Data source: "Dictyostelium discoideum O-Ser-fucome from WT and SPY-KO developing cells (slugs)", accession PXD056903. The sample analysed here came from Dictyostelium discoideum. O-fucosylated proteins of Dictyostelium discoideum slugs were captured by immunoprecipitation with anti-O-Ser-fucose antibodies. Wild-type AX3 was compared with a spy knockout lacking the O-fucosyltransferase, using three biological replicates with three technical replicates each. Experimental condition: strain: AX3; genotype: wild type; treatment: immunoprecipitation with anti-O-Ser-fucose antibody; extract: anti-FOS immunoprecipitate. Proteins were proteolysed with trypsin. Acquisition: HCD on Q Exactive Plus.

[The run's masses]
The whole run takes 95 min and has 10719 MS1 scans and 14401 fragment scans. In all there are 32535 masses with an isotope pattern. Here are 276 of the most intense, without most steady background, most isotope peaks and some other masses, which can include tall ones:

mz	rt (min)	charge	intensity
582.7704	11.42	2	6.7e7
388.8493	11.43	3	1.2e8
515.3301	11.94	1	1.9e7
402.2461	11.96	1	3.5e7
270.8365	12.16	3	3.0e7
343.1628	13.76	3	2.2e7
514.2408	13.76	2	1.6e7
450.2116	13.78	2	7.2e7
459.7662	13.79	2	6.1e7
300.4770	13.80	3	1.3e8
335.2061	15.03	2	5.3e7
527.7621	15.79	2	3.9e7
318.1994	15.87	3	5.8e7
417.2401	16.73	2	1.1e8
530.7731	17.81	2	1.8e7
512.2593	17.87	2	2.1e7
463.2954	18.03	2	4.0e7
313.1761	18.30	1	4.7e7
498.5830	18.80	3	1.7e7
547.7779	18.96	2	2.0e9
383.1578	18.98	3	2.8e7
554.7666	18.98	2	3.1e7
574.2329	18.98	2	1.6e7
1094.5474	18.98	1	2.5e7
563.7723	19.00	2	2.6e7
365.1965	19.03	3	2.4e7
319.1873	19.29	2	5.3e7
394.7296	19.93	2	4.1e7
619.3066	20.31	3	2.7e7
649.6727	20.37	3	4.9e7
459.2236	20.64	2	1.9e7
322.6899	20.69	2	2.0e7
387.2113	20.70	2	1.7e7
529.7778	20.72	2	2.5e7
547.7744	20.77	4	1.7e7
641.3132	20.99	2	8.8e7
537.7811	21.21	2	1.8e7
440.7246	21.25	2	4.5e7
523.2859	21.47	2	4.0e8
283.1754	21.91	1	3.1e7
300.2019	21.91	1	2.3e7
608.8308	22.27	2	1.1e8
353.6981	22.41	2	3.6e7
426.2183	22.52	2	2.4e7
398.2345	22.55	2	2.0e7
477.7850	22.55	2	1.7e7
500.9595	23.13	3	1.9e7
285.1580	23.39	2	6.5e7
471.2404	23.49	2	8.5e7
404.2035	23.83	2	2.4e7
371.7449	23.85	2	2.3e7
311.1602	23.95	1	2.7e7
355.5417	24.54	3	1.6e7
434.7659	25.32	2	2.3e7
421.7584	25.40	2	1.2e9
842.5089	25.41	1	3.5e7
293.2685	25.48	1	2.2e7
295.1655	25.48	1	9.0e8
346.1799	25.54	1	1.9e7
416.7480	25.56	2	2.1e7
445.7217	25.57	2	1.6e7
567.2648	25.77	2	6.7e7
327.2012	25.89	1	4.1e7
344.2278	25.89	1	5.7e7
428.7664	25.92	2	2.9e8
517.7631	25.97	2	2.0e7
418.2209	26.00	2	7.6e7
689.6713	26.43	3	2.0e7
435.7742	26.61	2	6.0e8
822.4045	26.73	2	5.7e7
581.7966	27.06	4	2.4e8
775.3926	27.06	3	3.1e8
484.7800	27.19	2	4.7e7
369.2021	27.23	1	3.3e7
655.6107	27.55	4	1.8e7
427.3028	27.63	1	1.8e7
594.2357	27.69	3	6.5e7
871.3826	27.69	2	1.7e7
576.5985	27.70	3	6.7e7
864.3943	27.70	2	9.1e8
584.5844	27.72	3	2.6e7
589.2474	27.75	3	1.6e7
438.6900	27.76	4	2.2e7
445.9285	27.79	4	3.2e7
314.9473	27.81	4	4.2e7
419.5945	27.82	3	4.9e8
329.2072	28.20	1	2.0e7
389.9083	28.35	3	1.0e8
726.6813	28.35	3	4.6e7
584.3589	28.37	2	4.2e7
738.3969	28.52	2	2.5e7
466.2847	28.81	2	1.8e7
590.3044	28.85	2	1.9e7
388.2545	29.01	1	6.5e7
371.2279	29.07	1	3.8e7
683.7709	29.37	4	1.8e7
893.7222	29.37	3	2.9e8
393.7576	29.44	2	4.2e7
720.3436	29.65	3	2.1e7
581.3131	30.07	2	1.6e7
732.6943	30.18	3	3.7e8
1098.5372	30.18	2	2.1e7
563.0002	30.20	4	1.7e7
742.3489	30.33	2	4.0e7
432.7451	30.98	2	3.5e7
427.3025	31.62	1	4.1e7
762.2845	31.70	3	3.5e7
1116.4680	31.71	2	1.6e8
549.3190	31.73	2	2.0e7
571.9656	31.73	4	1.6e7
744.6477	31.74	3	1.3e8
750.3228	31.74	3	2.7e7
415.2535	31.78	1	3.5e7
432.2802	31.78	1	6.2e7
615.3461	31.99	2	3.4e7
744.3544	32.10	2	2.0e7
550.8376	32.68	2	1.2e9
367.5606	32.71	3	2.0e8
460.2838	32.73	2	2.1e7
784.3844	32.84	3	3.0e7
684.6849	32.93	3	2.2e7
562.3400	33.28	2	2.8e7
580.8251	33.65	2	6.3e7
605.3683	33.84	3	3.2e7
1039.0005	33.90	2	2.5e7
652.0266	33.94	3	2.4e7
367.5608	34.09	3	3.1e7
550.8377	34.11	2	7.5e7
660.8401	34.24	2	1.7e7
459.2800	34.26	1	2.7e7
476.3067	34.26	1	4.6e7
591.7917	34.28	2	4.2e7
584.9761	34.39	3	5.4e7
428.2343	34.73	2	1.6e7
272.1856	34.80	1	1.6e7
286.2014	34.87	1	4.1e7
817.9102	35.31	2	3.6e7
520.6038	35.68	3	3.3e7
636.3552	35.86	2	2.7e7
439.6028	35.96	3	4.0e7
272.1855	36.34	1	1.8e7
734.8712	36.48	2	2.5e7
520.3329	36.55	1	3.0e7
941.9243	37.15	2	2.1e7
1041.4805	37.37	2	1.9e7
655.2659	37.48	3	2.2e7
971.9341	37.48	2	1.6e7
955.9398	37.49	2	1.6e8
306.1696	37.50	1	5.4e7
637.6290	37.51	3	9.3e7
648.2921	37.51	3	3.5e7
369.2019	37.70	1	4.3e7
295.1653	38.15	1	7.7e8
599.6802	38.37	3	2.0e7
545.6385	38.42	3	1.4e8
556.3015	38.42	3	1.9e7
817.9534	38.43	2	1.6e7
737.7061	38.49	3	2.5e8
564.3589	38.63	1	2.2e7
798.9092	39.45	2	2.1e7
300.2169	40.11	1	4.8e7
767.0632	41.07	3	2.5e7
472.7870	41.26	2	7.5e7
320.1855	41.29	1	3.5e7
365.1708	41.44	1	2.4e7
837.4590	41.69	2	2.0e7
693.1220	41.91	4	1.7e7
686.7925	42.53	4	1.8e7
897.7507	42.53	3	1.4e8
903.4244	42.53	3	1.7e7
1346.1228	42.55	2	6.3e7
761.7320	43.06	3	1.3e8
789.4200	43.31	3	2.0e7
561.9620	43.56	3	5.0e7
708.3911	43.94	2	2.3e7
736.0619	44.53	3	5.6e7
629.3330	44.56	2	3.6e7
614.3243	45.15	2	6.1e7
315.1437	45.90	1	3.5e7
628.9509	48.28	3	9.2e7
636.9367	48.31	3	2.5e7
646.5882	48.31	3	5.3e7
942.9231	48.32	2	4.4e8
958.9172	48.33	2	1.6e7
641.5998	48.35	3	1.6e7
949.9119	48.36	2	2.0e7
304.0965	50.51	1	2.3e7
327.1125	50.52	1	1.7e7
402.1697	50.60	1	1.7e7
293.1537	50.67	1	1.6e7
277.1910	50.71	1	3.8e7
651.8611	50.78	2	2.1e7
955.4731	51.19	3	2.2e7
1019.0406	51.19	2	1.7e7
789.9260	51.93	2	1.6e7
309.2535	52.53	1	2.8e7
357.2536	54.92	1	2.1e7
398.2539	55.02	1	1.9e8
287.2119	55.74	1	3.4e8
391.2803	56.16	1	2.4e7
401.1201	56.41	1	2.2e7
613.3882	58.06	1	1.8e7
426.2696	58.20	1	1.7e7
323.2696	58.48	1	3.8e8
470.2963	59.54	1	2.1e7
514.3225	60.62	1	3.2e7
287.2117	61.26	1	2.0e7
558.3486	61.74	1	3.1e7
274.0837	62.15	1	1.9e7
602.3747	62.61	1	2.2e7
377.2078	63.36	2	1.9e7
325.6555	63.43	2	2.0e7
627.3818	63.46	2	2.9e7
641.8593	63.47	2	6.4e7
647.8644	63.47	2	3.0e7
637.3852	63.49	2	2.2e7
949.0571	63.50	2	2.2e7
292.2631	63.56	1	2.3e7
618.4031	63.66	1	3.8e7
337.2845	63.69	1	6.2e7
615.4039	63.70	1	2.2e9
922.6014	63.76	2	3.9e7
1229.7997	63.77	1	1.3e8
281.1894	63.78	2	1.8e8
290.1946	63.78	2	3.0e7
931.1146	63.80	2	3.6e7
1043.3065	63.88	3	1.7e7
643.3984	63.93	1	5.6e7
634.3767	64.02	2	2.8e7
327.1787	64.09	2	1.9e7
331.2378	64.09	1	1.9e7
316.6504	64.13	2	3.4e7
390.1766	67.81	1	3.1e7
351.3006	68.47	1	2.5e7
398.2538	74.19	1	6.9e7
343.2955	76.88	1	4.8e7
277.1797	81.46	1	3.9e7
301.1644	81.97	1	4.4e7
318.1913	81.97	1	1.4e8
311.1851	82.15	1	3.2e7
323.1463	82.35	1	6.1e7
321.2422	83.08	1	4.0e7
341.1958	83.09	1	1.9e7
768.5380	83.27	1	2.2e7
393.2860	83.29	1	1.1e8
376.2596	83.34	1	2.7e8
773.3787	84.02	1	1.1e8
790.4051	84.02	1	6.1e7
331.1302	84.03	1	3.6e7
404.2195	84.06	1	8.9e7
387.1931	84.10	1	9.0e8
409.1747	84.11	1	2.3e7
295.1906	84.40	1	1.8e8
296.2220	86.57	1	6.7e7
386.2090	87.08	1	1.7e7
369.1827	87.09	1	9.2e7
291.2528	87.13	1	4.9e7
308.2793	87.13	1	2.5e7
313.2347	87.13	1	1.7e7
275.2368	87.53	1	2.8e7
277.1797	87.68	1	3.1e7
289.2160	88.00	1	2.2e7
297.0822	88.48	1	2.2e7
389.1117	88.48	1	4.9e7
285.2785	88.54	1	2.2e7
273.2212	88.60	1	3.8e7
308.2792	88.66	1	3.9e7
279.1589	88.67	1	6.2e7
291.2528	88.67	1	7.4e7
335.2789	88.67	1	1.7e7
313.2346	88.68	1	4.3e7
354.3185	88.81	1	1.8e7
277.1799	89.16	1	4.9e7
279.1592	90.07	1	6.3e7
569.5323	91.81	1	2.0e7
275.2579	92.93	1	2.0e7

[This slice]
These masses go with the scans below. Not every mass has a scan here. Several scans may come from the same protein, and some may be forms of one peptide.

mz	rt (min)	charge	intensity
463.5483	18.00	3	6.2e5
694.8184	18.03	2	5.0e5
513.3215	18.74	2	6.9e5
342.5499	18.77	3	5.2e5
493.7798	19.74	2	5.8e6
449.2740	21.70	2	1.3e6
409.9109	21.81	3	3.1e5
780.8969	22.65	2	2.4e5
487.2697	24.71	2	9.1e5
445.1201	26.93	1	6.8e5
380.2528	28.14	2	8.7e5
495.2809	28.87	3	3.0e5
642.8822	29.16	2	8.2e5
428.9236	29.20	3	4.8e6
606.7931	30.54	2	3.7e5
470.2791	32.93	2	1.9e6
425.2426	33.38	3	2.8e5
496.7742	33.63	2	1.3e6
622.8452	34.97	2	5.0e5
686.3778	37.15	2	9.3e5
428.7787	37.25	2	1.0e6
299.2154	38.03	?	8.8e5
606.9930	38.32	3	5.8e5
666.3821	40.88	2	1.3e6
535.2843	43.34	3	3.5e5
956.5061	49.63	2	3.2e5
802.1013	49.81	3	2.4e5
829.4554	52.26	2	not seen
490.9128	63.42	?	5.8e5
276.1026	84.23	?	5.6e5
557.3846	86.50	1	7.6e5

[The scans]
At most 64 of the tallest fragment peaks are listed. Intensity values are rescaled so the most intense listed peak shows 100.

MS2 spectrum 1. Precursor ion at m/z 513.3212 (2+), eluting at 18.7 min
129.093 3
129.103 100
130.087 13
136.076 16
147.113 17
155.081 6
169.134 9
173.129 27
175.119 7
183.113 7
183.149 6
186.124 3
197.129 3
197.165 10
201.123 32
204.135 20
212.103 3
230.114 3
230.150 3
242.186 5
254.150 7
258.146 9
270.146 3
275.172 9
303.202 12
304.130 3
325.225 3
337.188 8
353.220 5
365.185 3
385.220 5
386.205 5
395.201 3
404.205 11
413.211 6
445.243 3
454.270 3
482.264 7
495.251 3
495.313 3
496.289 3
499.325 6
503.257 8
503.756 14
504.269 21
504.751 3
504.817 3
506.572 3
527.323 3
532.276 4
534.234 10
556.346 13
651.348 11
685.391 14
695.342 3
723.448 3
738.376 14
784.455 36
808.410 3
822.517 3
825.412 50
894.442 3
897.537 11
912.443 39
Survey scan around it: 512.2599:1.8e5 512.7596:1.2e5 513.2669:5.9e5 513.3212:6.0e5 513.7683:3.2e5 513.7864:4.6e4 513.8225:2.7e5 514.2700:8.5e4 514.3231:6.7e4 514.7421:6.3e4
Possible peptides:
  KIVEGPVVGK (firm, 99%)
Ion assignments:
129.10: y1-18
130.09: y1-17
147.11: y1
186.12: y2-18
204.14: y2
242.19: b2
254.15: internal-GPV
303.20: y3
353.22: b7-18^2
499.33: y5
504.82: prec-17^2
527.32: b5
556.35: y6
685.39: y7
723.45: b7
784.46: y8
822.52: b8
897.54: y9
Probably mixed in: ISSSFTQQK, charge 2, m/z 513.27; its peaks: b2 201.12, y2 275.17, y5 651.35, y6 738.38, y7 825.41, y8 912.44

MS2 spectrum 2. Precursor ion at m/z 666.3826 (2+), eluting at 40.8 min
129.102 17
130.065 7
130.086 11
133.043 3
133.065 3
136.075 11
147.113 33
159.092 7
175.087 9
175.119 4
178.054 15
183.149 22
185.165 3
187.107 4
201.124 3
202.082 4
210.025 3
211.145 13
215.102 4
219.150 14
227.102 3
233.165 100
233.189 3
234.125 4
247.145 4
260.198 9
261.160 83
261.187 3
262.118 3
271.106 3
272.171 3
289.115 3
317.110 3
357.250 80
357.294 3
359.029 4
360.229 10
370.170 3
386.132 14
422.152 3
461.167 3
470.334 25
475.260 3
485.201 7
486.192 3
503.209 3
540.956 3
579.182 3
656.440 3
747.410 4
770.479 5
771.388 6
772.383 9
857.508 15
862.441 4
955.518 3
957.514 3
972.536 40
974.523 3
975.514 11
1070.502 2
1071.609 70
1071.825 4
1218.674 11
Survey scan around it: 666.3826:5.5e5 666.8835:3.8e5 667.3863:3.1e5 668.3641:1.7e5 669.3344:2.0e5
Possible peptides:
  IFVDSNSVLPIK (firm, 99%)
Ion assignments:
129.10: y1-18
130.09: y1-17
147.11: y1
183.15: internal-LP-28
187.11: internal-SV
202.08: internal-SN
211.15: internal-LP
215.10: internal-VD
219.15: internal-FV-28
233.17: a2
247.15: internal-FV
260.20: y2
261.16: b2
271.11: internal-SNS-18
289.12: internal-SNS
317.11: internal-DSN
357.25: y3
360.23: b3
470.33: y4
475.26: b4
656.44: y6
770.48: y7
857.51: y8
955.52: y9-17
957.51: b9-18
972.54: y9
975.51: b9
1071.61: y10
1218.67: y11

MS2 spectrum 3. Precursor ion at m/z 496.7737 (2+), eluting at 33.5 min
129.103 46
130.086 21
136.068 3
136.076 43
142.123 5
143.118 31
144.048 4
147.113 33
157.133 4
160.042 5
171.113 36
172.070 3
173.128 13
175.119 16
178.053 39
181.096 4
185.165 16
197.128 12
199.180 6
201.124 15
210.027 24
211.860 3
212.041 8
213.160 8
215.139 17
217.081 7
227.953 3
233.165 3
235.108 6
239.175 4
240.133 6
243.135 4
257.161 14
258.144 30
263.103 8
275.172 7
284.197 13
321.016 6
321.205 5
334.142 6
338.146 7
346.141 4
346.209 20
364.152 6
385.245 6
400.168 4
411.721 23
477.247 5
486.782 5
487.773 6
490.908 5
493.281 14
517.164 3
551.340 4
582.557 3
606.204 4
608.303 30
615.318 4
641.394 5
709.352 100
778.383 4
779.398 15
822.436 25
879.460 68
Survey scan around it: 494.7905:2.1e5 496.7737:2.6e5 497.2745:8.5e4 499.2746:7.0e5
Possible peptides:
  LGITDFAQK (firm, 99%)
Ion assignments:
129.10: y1-18
130.09: y1-17
143.12: a2
147.11: y1
171.11: b2
197.13: internal-IT-18
215.14: internal-IT
217.08: internal-TD
235.11: internal-DF-28
257.16: y2-18
258.14: y2-17
263.10: internal-DF
275.17: y2
284.20: b3
334.14: internal-DFA
346.14: internal-TDF-18
346.21: y3
364.15: internal-TDF
385.25: b4
411.72: y7^2
487.77: prec-18^2
493.28: y4
608.30: y5
709.35: y6
822.44: y7
879.46: y8

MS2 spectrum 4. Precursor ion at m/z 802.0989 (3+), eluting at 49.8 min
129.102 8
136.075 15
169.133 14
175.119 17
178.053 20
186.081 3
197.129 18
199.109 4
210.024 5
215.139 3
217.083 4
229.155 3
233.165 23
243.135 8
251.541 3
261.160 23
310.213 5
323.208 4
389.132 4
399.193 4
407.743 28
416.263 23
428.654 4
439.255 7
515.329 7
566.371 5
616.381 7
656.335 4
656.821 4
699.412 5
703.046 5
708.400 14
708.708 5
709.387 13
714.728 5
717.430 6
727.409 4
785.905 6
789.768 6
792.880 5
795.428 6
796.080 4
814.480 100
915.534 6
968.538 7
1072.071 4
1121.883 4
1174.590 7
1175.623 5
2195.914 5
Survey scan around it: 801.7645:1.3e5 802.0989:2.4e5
Possible peptides:
  IFPVIESSIIEGDSTPTTVGAIR at M+2 (good, 90%)
Ion assignments:
169.13: internal-PV-28
175.12: y1
197.13: internal-PV
199.11: internal-TP
215.14: internal-IE-28
217.08: internal-ES
233.17: a2
243.14: internal-IE
261.16: b2
310.21: internal-PVI
389.13: internal-EGDS
407.74: y8^2
416.26: y4
439.26: internal-PVIE
515.33: y5
616.38: y6
699.41: b6
717.43: y7
795.43: prec-18^3
814.48: y8
915.53: y9
968.54: b9-18
1174.59: y12

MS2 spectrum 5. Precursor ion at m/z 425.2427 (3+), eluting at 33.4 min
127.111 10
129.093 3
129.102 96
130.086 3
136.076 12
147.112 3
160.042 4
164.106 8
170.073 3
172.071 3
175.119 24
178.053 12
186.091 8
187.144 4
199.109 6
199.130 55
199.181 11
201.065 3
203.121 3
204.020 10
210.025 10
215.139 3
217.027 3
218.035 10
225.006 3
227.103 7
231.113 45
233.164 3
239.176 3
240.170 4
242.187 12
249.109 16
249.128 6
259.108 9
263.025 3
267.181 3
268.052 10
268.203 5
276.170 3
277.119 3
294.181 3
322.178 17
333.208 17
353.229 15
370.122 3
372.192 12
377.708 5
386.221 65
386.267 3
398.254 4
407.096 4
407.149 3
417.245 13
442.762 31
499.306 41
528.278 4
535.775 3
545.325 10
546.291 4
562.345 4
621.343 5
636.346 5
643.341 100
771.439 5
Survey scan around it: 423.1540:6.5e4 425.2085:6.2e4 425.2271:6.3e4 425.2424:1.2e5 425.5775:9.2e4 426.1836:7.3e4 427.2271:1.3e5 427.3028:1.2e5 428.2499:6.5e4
Possible peptides:
  EFLLKPELER (firm, 99%)
Ion assignments:
175.12: y1
199.11: internal-PE-28
227.10: internal-PE
242.19: internal-LK
259.11: b2-18
277.12: b2
322.18: y5^2
333.21: y8^3
372.19: b3-18
377.71: y6-17^2
386.22: y6^2
417.25: y3
442.76: y7^2
499.31: y8^2
528.28: y4-18
546.29: y4
643.34: y5
771.44: y6

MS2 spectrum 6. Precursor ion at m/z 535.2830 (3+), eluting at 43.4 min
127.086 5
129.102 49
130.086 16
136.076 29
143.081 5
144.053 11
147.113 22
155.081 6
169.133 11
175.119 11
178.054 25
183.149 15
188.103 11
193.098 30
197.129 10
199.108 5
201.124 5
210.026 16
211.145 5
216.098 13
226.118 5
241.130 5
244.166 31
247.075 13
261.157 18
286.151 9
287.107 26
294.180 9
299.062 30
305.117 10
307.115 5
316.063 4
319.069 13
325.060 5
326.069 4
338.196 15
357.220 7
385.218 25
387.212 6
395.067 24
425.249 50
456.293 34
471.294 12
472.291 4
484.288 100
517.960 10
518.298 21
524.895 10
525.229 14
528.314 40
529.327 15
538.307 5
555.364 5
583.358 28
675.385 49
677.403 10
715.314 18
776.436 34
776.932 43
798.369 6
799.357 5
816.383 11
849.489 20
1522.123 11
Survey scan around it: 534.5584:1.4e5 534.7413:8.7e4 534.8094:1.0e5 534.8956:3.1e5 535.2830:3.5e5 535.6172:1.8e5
Possible peptides:
  NTIGSVDEIFGPINK (firm, 99%)
Ion assignments:
129.10: y1-18
130.09: y1-17
147.11: y1
188.10: a2
216.10: b2
261.16: y2
338.20: y6^2
357.22: y3-17
471.29: y4
528.31: y5
675.39: y6
798.37: b8-18
799.36: b8-17
816.38: b8

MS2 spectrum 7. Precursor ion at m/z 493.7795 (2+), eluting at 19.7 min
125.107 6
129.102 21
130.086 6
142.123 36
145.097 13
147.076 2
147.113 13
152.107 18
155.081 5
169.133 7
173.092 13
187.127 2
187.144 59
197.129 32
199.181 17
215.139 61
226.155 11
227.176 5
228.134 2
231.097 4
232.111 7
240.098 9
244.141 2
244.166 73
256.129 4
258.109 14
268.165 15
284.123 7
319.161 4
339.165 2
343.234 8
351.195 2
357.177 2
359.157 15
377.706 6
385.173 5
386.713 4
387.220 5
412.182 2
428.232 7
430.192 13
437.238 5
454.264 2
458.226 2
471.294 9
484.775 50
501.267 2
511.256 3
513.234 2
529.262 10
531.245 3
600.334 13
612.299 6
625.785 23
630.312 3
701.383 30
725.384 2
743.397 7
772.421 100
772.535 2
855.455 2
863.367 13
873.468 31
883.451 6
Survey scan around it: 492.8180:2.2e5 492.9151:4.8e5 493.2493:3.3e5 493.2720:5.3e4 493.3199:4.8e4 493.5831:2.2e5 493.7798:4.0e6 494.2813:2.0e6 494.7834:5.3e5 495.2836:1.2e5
Possible peptides:
  LTATEQVPK (firm, 99%)
Ion assignments:
129.10: y1-18
130.09: y1-17
145.10: internal-TA-28
147.11: y1
155.08: internal-TA-18
173.09: internal-TA
187.14: a2
197.13: b2-18
215.14: b2
226.16: y2-18
228.13: internal-QV
231.10: internal-TE
240.10: internal-EQ-18
244.17: y2
258.11: internal-EQ
268.17: b3-18
339.17: internal-EQV-18
343.23: y3
351.20: y6^2
357.18: internal-EQV
359.16: internal-TEQ
377.71: y7-18^2
386.71: y7^2
387.22: b4
428.23: y8-18^2
430.19: internal-ATEQ
437.24: y8^2
454.26: y4-17
458.23: internal-TEQV
471.29: y4
484.78: prec-18^2
600.33: y5
701.38: y6
725.38: b7-18
743.40: b7
772.42: y7
855.46: y8-18
873.47: y8

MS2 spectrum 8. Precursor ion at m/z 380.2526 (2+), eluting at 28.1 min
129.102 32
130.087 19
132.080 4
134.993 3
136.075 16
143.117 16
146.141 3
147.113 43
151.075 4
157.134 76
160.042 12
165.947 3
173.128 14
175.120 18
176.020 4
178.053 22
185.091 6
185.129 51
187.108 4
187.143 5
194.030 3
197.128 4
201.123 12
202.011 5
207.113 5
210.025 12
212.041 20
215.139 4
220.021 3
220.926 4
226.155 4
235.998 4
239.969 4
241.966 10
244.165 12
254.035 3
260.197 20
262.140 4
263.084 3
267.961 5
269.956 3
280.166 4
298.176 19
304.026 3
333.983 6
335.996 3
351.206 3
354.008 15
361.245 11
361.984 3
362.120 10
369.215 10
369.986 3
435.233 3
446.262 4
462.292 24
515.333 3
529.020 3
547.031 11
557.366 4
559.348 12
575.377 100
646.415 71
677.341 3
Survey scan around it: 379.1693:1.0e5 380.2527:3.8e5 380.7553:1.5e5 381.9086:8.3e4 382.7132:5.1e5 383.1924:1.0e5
Possible peptides:
  LALTTLK (firm, 98%)
Ion assignments:
129.10: y1-18
130.09: y1-17
147.11: y1
157.13: a2
185.13: b2
187.14: internal-LT-28
197.13: internal-LT-18
215.14: internal-LT
260.20: y2
361.25: y3
462.29: y4
557.37: y5-18
575.38: y5
646.42: y6

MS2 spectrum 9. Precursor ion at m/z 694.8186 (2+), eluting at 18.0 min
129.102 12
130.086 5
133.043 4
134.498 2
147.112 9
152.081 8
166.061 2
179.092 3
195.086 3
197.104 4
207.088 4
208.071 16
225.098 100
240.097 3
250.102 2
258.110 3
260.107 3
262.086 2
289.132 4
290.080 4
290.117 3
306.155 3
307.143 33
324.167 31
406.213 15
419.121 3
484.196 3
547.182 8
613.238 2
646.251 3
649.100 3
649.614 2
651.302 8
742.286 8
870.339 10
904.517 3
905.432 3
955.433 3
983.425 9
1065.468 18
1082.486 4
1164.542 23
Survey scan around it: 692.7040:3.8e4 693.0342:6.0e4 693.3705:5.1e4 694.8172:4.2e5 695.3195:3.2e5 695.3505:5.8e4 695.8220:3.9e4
Possible peptides:
  SHVC[+57.0215]EEQIVC[+57.0215]K (firm, 99%)
Ion assignments:
129.10: y1-18
130.09: y1-17
133.04: C(cam) immonium
147.11: y1
197.10: a2
207.09: b2-18
225.10: b2
240.10: internal-EQ-18
258.11: internal-EQ
260.11: internal-VC[+57.0215]
262.09: internal-C[+57.0215]E-28
289.13: y2-18
290.08: internal-C[+57.0215]E
290.12: y2-17
306.16: b3-18
307.14: y2
324.17: b3
406.21: y3
419.12: internal-C[+57.0215]EE
484.20: b4
547.18: internal-C[+57.0215]EEQ
613.24: b5
651.30: y10^2
742.29: b6
870.34: b7
905.43: y7
955.43: a8
983.43: b8
1065.47: y8
1082.49: b9
1164.54: y9

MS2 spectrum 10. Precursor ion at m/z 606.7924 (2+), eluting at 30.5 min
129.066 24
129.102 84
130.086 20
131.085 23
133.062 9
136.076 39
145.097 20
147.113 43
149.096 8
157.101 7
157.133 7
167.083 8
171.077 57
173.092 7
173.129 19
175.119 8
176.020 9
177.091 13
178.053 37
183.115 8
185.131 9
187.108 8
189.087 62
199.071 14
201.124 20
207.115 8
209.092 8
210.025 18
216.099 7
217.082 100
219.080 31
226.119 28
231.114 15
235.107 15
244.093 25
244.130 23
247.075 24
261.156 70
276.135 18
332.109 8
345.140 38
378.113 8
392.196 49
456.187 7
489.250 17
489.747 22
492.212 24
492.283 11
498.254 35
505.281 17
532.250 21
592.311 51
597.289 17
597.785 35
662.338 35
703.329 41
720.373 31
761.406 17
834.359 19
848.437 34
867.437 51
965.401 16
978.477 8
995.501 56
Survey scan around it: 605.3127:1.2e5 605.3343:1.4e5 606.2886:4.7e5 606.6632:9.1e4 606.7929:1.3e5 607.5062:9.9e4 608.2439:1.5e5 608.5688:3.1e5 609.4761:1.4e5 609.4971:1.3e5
Possible peptides:
  TDQFQSLMNK at M+1 (firm, 99%)
Ion assignments:
129.10: y1-18
130.09: y1-17
147.11: y1
173.13: internal-SL-28
189.09: a2
199.07: b2-18
201.12: internal-SL
216.10: internal-QS
217.08: b2
244.09: internal-DQ
244.13: y2-17
261.16: y2
276.14: internal-QF
345.14: b3
392.20: y3
489.25: y8-18^2
489.75: y8-18^2+i
492.21: b4
498.25: y8^2
505.28: y4
592.31: y5
597.29: prec-18^2
597.79: prec-17^2
720.37: y6
867.44: y7
978.48: y8-17
995.50: y8

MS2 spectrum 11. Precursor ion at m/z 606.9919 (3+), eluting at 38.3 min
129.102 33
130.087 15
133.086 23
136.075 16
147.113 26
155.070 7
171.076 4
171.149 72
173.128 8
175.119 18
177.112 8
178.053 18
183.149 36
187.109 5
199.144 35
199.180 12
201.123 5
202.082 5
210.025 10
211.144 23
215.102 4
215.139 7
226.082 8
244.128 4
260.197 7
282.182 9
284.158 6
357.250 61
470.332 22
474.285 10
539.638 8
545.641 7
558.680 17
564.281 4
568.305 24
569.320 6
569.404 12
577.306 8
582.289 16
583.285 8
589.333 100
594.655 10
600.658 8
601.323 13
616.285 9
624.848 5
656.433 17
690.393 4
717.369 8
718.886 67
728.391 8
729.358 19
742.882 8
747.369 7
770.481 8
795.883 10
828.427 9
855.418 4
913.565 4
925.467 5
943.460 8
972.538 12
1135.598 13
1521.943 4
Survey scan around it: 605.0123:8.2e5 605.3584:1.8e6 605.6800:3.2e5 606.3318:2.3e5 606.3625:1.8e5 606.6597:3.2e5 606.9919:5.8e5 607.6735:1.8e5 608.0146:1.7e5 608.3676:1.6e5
Possible peptides:
  ENDKIFVDSNSVLPIK at M+1 (firm, 99%)
Ion assignments:
129.10: y1-18
130.09: y1-17
147.11: y1
226.08: b2-18
260.20: y2
357.25: y3
470.33: y4
569.40: y5
582.29: b5-18
600.66: prec-18^3
601.32: y11-17^2
616.29: b11-18^2
656.43: y6
729.36: b6-18
747.37: b6
770.48: y7
828.43: b7-18
943.46: b8-18
972.54: y9

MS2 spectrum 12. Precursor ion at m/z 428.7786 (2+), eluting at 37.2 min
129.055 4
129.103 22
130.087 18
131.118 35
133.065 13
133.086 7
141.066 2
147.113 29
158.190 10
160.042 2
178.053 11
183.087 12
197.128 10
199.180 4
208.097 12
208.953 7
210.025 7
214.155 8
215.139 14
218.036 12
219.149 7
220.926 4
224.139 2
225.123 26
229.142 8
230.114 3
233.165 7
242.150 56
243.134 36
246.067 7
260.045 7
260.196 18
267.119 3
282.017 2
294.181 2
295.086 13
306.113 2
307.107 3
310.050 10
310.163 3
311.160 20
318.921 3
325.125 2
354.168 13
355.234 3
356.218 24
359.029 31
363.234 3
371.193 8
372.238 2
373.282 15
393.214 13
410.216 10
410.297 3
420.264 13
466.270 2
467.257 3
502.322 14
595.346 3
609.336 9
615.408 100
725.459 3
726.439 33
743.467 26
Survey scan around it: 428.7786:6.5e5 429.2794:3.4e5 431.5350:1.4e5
Possible peptides:
  LQLELLK (good, 90%)
Ion assignments:
129.10: y1-18
130.09: y1-17
147.11: y1
214.16: a2
215.14: internal-LE-28
224.14: b2-18
225.12: b2-17
242.15: b2
243.13: internal-LE
260.20: y2
355.23: b3
356.22: internal-LEL
363.23: y6-18^2
371.19: internal-QLE
372.24: y6^2
373.28: y3
420.26: prec-17^2
466.27: b4-18
502.32: y4
615.41: y5
725.46: y6-18
726.44: y6-17
743.47: y6

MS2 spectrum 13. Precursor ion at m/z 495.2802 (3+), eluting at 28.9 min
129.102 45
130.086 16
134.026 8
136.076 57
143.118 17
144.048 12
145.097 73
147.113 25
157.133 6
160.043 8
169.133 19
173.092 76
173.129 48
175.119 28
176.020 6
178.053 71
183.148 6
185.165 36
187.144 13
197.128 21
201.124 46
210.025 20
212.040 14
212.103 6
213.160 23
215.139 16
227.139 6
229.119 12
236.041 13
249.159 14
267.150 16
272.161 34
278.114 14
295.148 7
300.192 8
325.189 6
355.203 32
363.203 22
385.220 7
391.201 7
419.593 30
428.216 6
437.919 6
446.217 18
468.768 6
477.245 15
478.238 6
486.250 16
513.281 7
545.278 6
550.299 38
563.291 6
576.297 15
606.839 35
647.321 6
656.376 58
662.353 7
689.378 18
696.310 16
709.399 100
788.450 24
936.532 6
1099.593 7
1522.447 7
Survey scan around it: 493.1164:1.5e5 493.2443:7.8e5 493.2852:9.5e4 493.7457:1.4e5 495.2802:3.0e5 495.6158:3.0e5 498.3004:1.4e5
Possible peptides:
  TAVIYGGIPVQTHK (firm, 99%)
Ion assignments:
129.10: y1-18
130.09: y1-17
136.08: Y immonium
145.10: a2
147.11: y1
169.13: internal-PV-28
173.09: b2
185.17: internal-VI-28
197.13: internal-PV
213.16: internal-VI
272.16: b3
278.11: internal-YGG
325.19: internal-PVQ
355.20: y6^2
385.22: y3
391.20: internal-IYGG
437.92: y12^3
468.77: y9^2
513.28: y4
550.30: y10^2
563.29: internal-PVQTH
606.84: y11^2
656.38: y12^2
662.35: b7
709.40: y6
936.53: y9

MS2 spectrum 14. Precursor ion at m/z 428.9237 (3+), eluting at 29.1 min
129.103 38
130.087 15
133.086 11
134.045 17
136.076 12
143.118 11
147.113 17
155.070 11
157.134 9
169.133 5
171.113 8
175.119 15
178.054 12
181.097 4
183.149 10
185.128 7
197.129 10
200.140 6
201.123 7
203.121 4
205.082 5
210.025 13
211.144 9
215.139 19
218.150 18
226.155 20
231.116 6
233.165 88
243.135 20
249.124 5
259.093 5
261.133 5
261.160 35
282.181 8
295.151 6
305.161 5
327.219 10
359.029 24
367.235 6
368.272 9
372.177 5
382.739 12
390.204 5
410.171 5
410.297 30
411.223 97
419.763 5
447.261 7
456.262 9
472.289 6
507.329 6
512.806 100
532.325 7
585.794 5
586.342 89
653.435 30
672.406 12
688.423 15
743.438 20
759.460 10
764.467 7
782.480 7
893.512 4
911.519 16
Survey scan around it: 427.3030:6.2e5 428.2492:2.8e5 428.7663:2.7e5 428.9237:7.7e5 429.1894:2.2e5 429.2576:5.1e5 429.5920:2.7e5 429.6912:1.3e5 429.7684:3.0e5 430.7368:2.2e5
Possible peptides:
  IFLEEPKPIAK (firm, 99%)
Ion assignments:
129.10: y1-18
130.09: y1-17
147.11: y1
157.13: internal-IA-28
183.15: internal-PI-28
185.13: internal-IA
200.14: y2-18
201.12: y2-17
211.14: internal-PI
215.14: internal-LE-28
218.15: y2
226.16: internal-PK
233.17: a2
243.14: internal-LE
259.09: internal-EE
261.16: b2
282.18: internal-PIA
327.22: y6^2
372.18: internal-LEE
382.74: y7-18^2
390.20: internal-FLE
447.26: y8-18^2
456.26: y8^2
507.33: internal-PKPIA
512.81: y9^2
586.34: y10^2
653.44: y6
764.47: y7-18
782.48: y7
893.51: y8-18
911.52: y8

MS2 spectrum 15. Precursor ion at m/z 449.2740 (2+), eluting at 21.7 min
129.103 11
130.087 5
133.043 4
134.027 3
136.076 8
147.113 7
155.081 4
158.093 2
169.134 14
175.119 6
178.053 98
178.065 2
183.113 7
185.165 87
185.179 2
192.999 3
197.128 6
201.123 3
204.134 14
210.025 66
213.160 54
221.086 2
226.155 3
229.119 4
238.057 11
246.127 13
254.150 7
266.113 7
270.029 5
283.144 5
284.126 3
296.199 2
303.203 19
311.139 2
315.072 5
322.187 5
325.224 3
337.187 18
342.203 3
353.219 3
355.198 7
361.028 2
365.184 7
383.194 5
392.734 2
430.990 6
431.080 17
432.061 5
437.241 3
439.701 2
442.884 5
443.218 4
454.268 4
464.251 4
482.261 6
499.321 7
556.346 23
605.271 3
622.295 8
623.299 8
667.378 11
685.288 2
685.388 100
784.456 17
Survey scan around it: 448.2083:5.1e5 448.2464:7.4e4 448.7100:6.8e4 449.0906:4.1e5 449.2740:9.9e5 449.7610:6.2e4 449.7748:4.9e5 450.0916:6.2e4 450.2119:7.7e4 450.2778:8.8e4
Relative to scan 1, the neutral mass is about 128.09 Da lighter. The peaks in common include that scan's y1, y2, y3, y5, y6, y7 and y8.
Possible peptides:
  IVEGPVVGK (firm, 99%)
Ion assignments:
129.10: y1-18
130.09: y1-17
147.11: y1
155.08: internal-GP
169.13: internal-PV-28
185.17: a2
197.13: internal-PV
201.12: internal-VE-28
204.13: y2
213.16: b2
229.12: internal-VE
254.15: internal-GPV
266.11: internal-EGP-18
284.13: internal-EGP
296.20: internal-PVV
303.20: y3
342.20: b3
353.22: internal-GPVV
383.19: internal-VEGP
392.73: y8^2
499.32: y5
556.35: y6
667.38: y7-18
685.39: y7
784.46: y8

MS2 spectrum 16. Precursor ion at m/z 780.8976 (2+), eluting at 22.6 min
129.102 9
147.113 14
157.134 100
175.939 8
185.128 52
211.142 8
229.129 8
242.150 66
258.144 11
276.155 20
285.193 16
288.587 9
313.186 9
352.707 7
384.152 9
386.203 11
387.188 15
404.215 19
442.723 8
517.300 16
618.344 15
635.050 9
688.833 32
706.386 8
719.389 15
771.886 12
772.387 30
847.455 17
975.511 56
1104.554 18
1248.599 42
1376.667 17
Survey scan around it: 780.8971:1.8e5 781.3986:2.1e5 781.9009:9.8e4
Possible peptides:
  AIGAGSEGAQTTLQEK (firm, 99%)
Ion assignments:
129.10: y1-18
147.11: y1
157.13: a2
185.13: b2
242.15: b3
258.14: y2-18
276.16: y2
285.19: a4
313.19: b4
386.20: y3-18
387.19: y3-17
404.22: y3
517.30: y4
618.34: y5
688.83: y14^2
719.39: y6
771.89: prec-18^2
772.39: prec-17^2
847.46: y7
975.51: y9
1104.55: y10
1248.60: y12
1376.67: y14

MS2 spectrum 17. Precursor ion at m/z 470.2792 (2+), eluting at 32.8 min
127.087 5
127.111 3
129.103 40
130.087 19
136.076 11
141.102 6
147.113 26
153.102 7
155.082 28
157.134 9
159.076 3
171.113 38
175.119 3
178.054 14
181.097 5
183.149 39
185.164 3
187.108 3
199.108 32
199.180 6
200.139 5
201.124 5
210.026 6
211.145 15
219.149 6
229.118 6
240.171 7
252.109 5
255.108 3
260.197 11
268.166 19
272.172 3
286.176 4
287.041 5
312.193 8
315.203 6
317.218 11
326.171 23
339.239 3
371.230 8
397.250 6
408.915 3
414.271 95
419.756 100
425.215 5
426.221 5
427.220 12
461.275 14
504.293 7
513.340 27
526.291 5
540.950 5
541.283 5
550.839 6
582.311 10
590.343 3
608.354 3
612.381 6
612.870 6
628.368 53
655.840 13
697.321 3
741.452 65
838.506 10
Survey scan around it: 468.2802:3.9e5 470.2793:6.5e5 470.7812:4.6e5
Possible peptides: unidentified

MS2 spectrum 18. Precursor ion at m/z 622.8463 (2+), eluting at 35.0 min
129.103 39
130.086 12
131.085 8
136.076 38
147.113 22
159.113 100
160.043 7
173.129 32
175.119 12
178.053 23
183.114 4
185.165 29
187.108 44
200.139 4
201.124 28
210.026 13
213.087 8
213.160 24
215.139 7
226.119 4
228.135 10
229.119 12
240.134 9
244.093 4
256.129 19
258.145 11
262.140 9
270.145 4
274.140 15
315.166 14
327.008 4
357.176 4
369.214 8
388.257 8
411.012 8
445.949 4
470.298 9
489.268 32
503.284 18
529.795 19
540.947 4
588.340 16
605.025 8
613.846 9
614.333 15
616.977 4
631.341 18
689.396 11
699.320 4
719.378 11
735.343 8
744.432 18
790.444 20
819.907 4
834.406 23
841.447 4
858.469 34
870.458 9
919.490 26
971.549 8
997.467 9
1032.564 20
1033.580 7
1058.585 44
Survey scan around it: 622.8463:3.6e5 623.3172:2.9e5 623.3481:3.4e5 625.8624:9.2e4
Possible peptides:
  SVSLNLQDLQK (firm, 99%)
Ion assignments:
129.10: y1-18
130.09: y1-17
147.11: y1
159.11: a2
173.13: internal-SL-28
183.11: internal-SL-18
187.11: b2
200.14: internal-LN-28
201.12: internal-SL
228.14: internal-LN
229.12: internal-DL
244.09: internal-QD
256.13: b3-18
258.15: y2-17
274.14: b3
315.17: internal-SLN
357.18: internal-LQD
369.21: b4-18
388.26: y3
503.28: y4
529.80: y9^2
613.85: prec-18^2
614.33: prec-17^2
631.34: y5
744.43: y6
841.45: y7-17
858.47: y7
971.55: y8
1058.59: y9

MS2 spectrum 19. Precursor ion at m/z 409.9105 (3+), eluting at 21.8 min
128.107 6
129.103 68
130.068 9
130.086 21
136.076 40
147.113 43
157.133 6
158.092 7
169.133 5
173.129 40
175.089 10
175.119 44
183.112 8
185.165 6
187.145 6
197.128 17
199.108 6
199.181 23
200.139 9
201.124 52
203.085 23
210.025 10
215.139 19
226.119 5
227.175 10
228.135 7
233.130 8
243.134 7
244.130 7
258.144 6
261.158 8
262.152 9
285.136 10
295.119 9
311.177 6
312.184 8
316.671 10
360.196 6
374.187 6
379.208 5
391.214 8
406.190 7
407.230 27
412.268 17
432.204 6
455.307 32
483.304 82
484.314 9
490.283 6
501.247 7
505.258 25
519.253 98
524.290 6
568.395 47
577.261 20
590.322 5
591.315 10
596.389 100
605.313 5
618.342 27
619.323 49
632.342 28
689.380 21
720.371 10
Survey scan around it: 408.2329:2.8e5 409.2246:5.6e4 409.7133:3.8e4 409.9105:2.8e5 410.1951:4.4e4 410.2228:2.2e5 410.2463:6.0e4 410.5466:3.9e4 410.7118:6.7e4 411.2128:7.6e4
Possible peptides:
  RVVGALLGSNNK (good, 90%)
Ion assignments:
129.10: y1-18
130.09: y1-17
147.11: y1
228.14: internal-VGA
244.13: y2-17
258.14: internal-LGS
261.16: y2
316.67: y6^2
412.27: b4
455.31: a5
483.30: b5
501.25: y5-18
519.25: y5
568.40: a6
596.39: b6
632.34: y6

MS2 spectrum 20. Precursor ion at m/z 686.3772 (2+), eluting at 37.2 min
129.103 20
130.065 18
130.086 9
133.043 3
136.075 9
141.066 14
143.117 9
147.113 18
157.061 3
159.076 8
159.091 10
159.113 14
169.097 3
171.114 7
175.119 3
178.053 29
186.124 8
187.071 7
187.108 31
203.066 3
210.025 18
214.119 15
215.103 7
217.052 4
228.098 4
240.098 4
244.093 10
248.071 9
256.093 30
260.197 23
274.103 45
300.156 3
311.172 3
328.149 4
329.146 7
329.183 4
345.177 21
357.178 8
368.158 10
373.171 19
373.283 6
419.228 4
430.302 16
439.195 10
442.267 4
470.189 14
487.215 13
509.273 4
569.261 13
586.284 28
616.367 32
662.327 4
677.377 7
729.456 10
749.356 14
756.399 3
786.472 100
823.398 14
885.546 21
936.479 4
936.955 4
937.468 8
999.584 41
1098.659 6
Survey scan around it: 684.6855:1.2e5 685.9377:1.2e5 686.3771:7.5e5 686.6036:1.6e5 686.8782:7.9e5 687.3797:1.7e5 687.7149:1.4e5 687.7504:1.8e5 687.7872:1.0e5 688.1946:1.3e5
Possible peptides:
  ASDVNVGLGEGILK (firm, 99%)
Ion assignments:
129.10: y1-18
130.09: y1-17
141.07: b2-18
143.12: internal-GL-28
147.11: y1
159.08: b2
171.11: internal-GL
186.12: internal-VN-28
187.07: internal-GE
187.11: internal-DV-28
203.07: internal-SD
214.12: internal-VN
215.10: internal-DV
244.09: internal-GEG
256.09: b3-18
260.20: y2
274.10: b3
300.16: internal-LGE
329.15: internal-DVN
345.18: a4
357.18: internal-GLGE
373.17: b4
373.28: y3
430.30: y4
470.19: b5-17
487.22: b5
569.26: b6-17
586.28: b6
616.37: y6
677.38: prec-18^2
729.46: y7
786.47: y8
885.55: y9
999.58: y10
1098.66: y11

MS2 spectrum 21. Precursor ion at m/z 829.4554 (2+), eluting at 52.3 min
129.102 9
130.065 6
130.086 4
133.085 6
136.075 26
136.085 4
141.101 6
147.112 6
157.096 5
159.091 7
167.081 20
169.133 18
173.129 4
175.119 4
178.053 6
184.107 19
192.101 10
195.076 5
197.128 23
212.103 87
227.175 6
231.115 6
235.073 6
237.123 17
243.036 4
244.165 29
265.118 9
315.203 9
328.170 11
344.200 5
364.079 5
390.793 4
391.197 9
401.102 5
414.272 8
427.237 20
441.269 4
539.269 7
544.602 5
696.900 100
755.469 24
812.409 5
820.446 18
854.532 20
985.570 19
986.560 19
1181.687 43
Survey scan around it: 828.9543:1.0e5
Possible peptides:
  YTPNPVMVIIDVAPK at M+1 (firm, 99%)
Ion assignments:
129.10: y1-18
130.09: y1-17
136.08: Y immonium
147.11: y1
169.13: internal-PV-28
184.11: internal-PN-28
197.13: internal-PV
212.10: internal-PN
227.18: internal-II
231.12: internal-VM
237.12: a2
244.17: y2
265.12: b2
315.20: y3
328.17: internal-PVM
344.20: internal-MVI
414.27: y4
427.24: internal-PVMV
441.27: internal-VIID
696.90: y13^2
755.47: y7
820.45: prec-17^2
854.53: y8
985.57: y9
1181.69: y11

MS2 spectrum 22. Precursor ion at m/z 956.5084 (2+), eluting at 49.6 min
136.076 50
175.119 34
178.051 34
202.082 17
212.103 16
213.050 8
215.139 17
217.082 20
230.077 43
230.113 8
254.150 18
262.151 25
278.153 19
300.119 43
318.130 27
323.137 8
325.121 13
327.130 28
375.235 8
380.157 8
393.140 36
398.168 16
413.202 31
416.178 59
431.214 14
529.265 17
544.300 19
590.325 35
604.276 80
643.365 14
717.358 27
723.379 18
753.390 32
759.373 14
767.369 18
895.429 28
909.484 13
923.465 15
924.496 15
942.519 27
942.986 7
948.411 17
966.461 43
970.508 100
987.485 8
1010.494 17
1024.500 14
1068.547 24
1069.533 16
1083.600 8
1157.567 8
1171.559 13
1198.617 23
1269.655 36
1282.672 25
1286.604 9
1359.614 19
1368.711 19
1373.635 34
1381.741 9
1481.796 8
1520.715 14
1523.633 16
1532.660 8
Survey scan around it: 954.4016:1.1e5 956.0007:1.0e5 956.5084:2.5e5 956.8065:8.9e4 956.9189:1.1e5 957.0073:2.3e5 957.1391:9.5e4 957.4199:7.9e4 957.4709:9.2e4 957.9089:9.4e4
Possible peptides:
  SETILVADLPGVLPNDMK (firm, 99%)
Ion assignments:
217.08: b2
254.15: internal-PGV
278.15: y2
300.12: b3-18
318.13: b3
327.13: internal-PND
413.20: b4-18
431.21: b4
544.30: b5
604.28: y5
643.37: b6
717.36: y6
924.50: b9-18
942.52: b9
970.51: y9
1083.60: y10
1198.62: y11
1269.66: y12
1368.71: y13
1481.80: y14

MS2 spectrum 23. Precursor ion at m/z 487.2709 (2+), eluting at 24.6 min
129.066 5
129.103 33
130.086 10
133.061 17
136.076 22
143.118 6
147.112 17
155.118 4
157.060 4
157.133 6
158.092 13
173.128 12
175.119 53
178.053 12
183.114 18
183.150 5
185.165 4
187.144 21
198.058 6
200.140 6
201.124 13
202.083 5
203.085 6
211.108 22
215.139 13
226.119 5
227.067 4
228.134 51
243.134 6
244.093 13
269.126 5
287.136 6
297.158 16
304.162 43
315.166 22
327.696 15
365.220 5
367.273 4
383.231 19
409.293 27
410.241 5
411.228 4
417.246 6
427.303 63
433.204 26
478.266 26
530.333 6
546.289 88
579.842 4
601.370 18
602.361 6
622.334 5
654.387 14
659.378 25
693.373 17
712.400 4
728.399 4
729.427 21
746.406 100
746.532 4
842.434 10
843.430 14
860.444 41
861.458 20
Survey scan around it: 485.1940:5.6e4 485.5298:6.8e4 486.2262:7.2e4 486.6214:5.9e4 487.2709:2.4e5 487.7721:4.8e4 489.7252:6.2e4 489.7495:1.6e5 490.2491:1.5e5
Possible peptides:
  INSIIEER (firm, 99%)
Ion assignments:
158.09: y1-17
173.13: internal-SI-28
175.12: y1
183.11: internal-SI-18
200.14: a2
201.12: internal-SI
202.08: internal-NS
211.11: b2-17
215.14: internal-IE-28
228.13: b2
243.13: internal-IE
287.14: y2-17
297.16: b3-18
304.16: y2
315.17: b3
410.24: b4-18
411.23: b4-17
433.20: y3
478.27: prec-18^2
546.29: y4
659.38: y5
728.40: y6-18
746.41: y6
842.43: y7-18
860.44: y7

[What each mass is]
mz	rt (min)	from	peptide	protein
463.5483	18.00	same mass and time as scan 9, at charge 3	SHVC[+57.0215]EEQIVC[+57.0215]K	gar1
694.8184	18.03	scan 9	SHVC[+57.0215]EEQIVC[+57.0215]K	gar1
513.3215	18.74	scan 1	KIVEGPVVGK	ssr2
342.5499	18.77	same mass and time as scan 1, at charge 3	KIVEGPVVGK	ssr2
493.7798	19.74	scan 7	LTATEQVPK	gar1
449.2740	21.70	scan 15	IVEGPVVGK	ssr2
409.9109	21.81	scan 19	RVVGALLGSNNK	psmD7
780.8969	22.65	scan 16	AIGAGSEGAQTTLQEK	psmA5
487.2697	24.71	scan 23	INSIIEER	Uncharacterized protein (Q55CE8)
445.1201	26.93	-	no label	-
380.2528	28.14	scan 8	LALTTLK	psmA5
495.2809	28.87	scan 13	TAVIYGGIPVQTHK	uap56
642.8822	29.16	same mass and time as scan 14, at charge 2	IFLEEPKPIAK	gar1
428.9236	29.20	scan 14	IFLEEPKPIAK	gar1
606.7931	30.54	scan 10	TDQFQSLMNK at M+1	gcvH1
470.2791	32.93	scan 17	no label	-
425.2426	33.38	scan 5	EFLLKPELER	uap56
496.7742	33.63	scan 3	LGITDFAQK	gcvH1
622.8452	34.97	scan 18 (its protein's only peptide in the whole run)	SVSLNLQDLQK	SRPBCC family protein (Q8T2R4) (rests on one peptide)
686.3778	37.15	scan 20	ASDVNVGLGEGILK	hspL
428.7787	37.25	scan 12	LQLELLK	Uncharacterized protein (Q55CE8)
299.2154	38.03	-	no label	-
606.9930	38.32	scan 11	ENDKIFVDSNSVLPIK at M+1	gar1
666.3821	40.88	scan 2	IFVDSNSVLPIK	gar1
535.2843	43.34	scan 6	NTIGSVDEIFGPINK	gar1
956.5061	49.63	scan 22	SETILVADLPGVLPNDMK	hspL
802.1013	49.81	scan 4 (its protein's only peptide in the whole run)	IFPVIESSIIEGDSTPTTVGAIR at M+2	SRPBCC family protein (Q8T2R4) (rests on one peptide)
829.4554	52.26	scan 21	YTPNPVMVIIDVAPK at M+1	psmD7
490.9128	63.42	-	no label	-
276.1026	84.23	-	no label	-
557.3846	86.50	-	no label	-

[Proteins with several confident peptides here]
- Scans 1 and 15: 2 peptides of Translocon-associated protein subunit beta (ssr2, Q54VI6). These scans cover residues 31-40 of its 184 residues.
- Scans 2, 6, 7, 9, 11 and 14: 6 peptides of Probable H/ACA ribonucleoprotein complex subunit 1 (gar1, Q54XE6). These scans cover residues 69-88, 99-113 and 131-157 of its 230 residues.
- Scans 3 and 10: 2 peptides of Probable glycine cleavage system H protein 1, mitochondrial (gcvH1, Q54JV8). These scans cover residues 44-52 and 127-136 of its 146 residues.
- Scans 4 and 18: 2 peptides of SRPBCC family protein (DDB_G0276927, Q8T2R4). These scans cover residues 31-53 and 131-141 of its 145 residues.
- Scans 5 and 13: 2 peptides of RNA helicase (uap56, Q55CR6). These scans cover residues 52-61 and 148-161 of its 428 residues.
- Scans 8 and 16: 2 peptides of Proteasome subunit alpha type-5 (psmA5, Q55G04). These scans cover residues 167-182 and 195-201 of its 241 residues.
- Scans 12 and 23: 2 peptides of Uncharacterized protein (DDB_G0270090, Q55CE8). These scans cover residues 16-23 and 206-212 of its 257 residues.
- Scans 19 and 21: 2 peptides of 26S proteasome non-ATPase regulatory subunit 7 (psmD7, Q54WI8). These scans cover residues 32-43 and 113-127 of its 325 residues.
- Scans 20 and 22: 2 peptides of Small heat shock protein hspL (hspL, Q55GH8). These scans cover residues 35-52 and 95-108 of its 132 residues.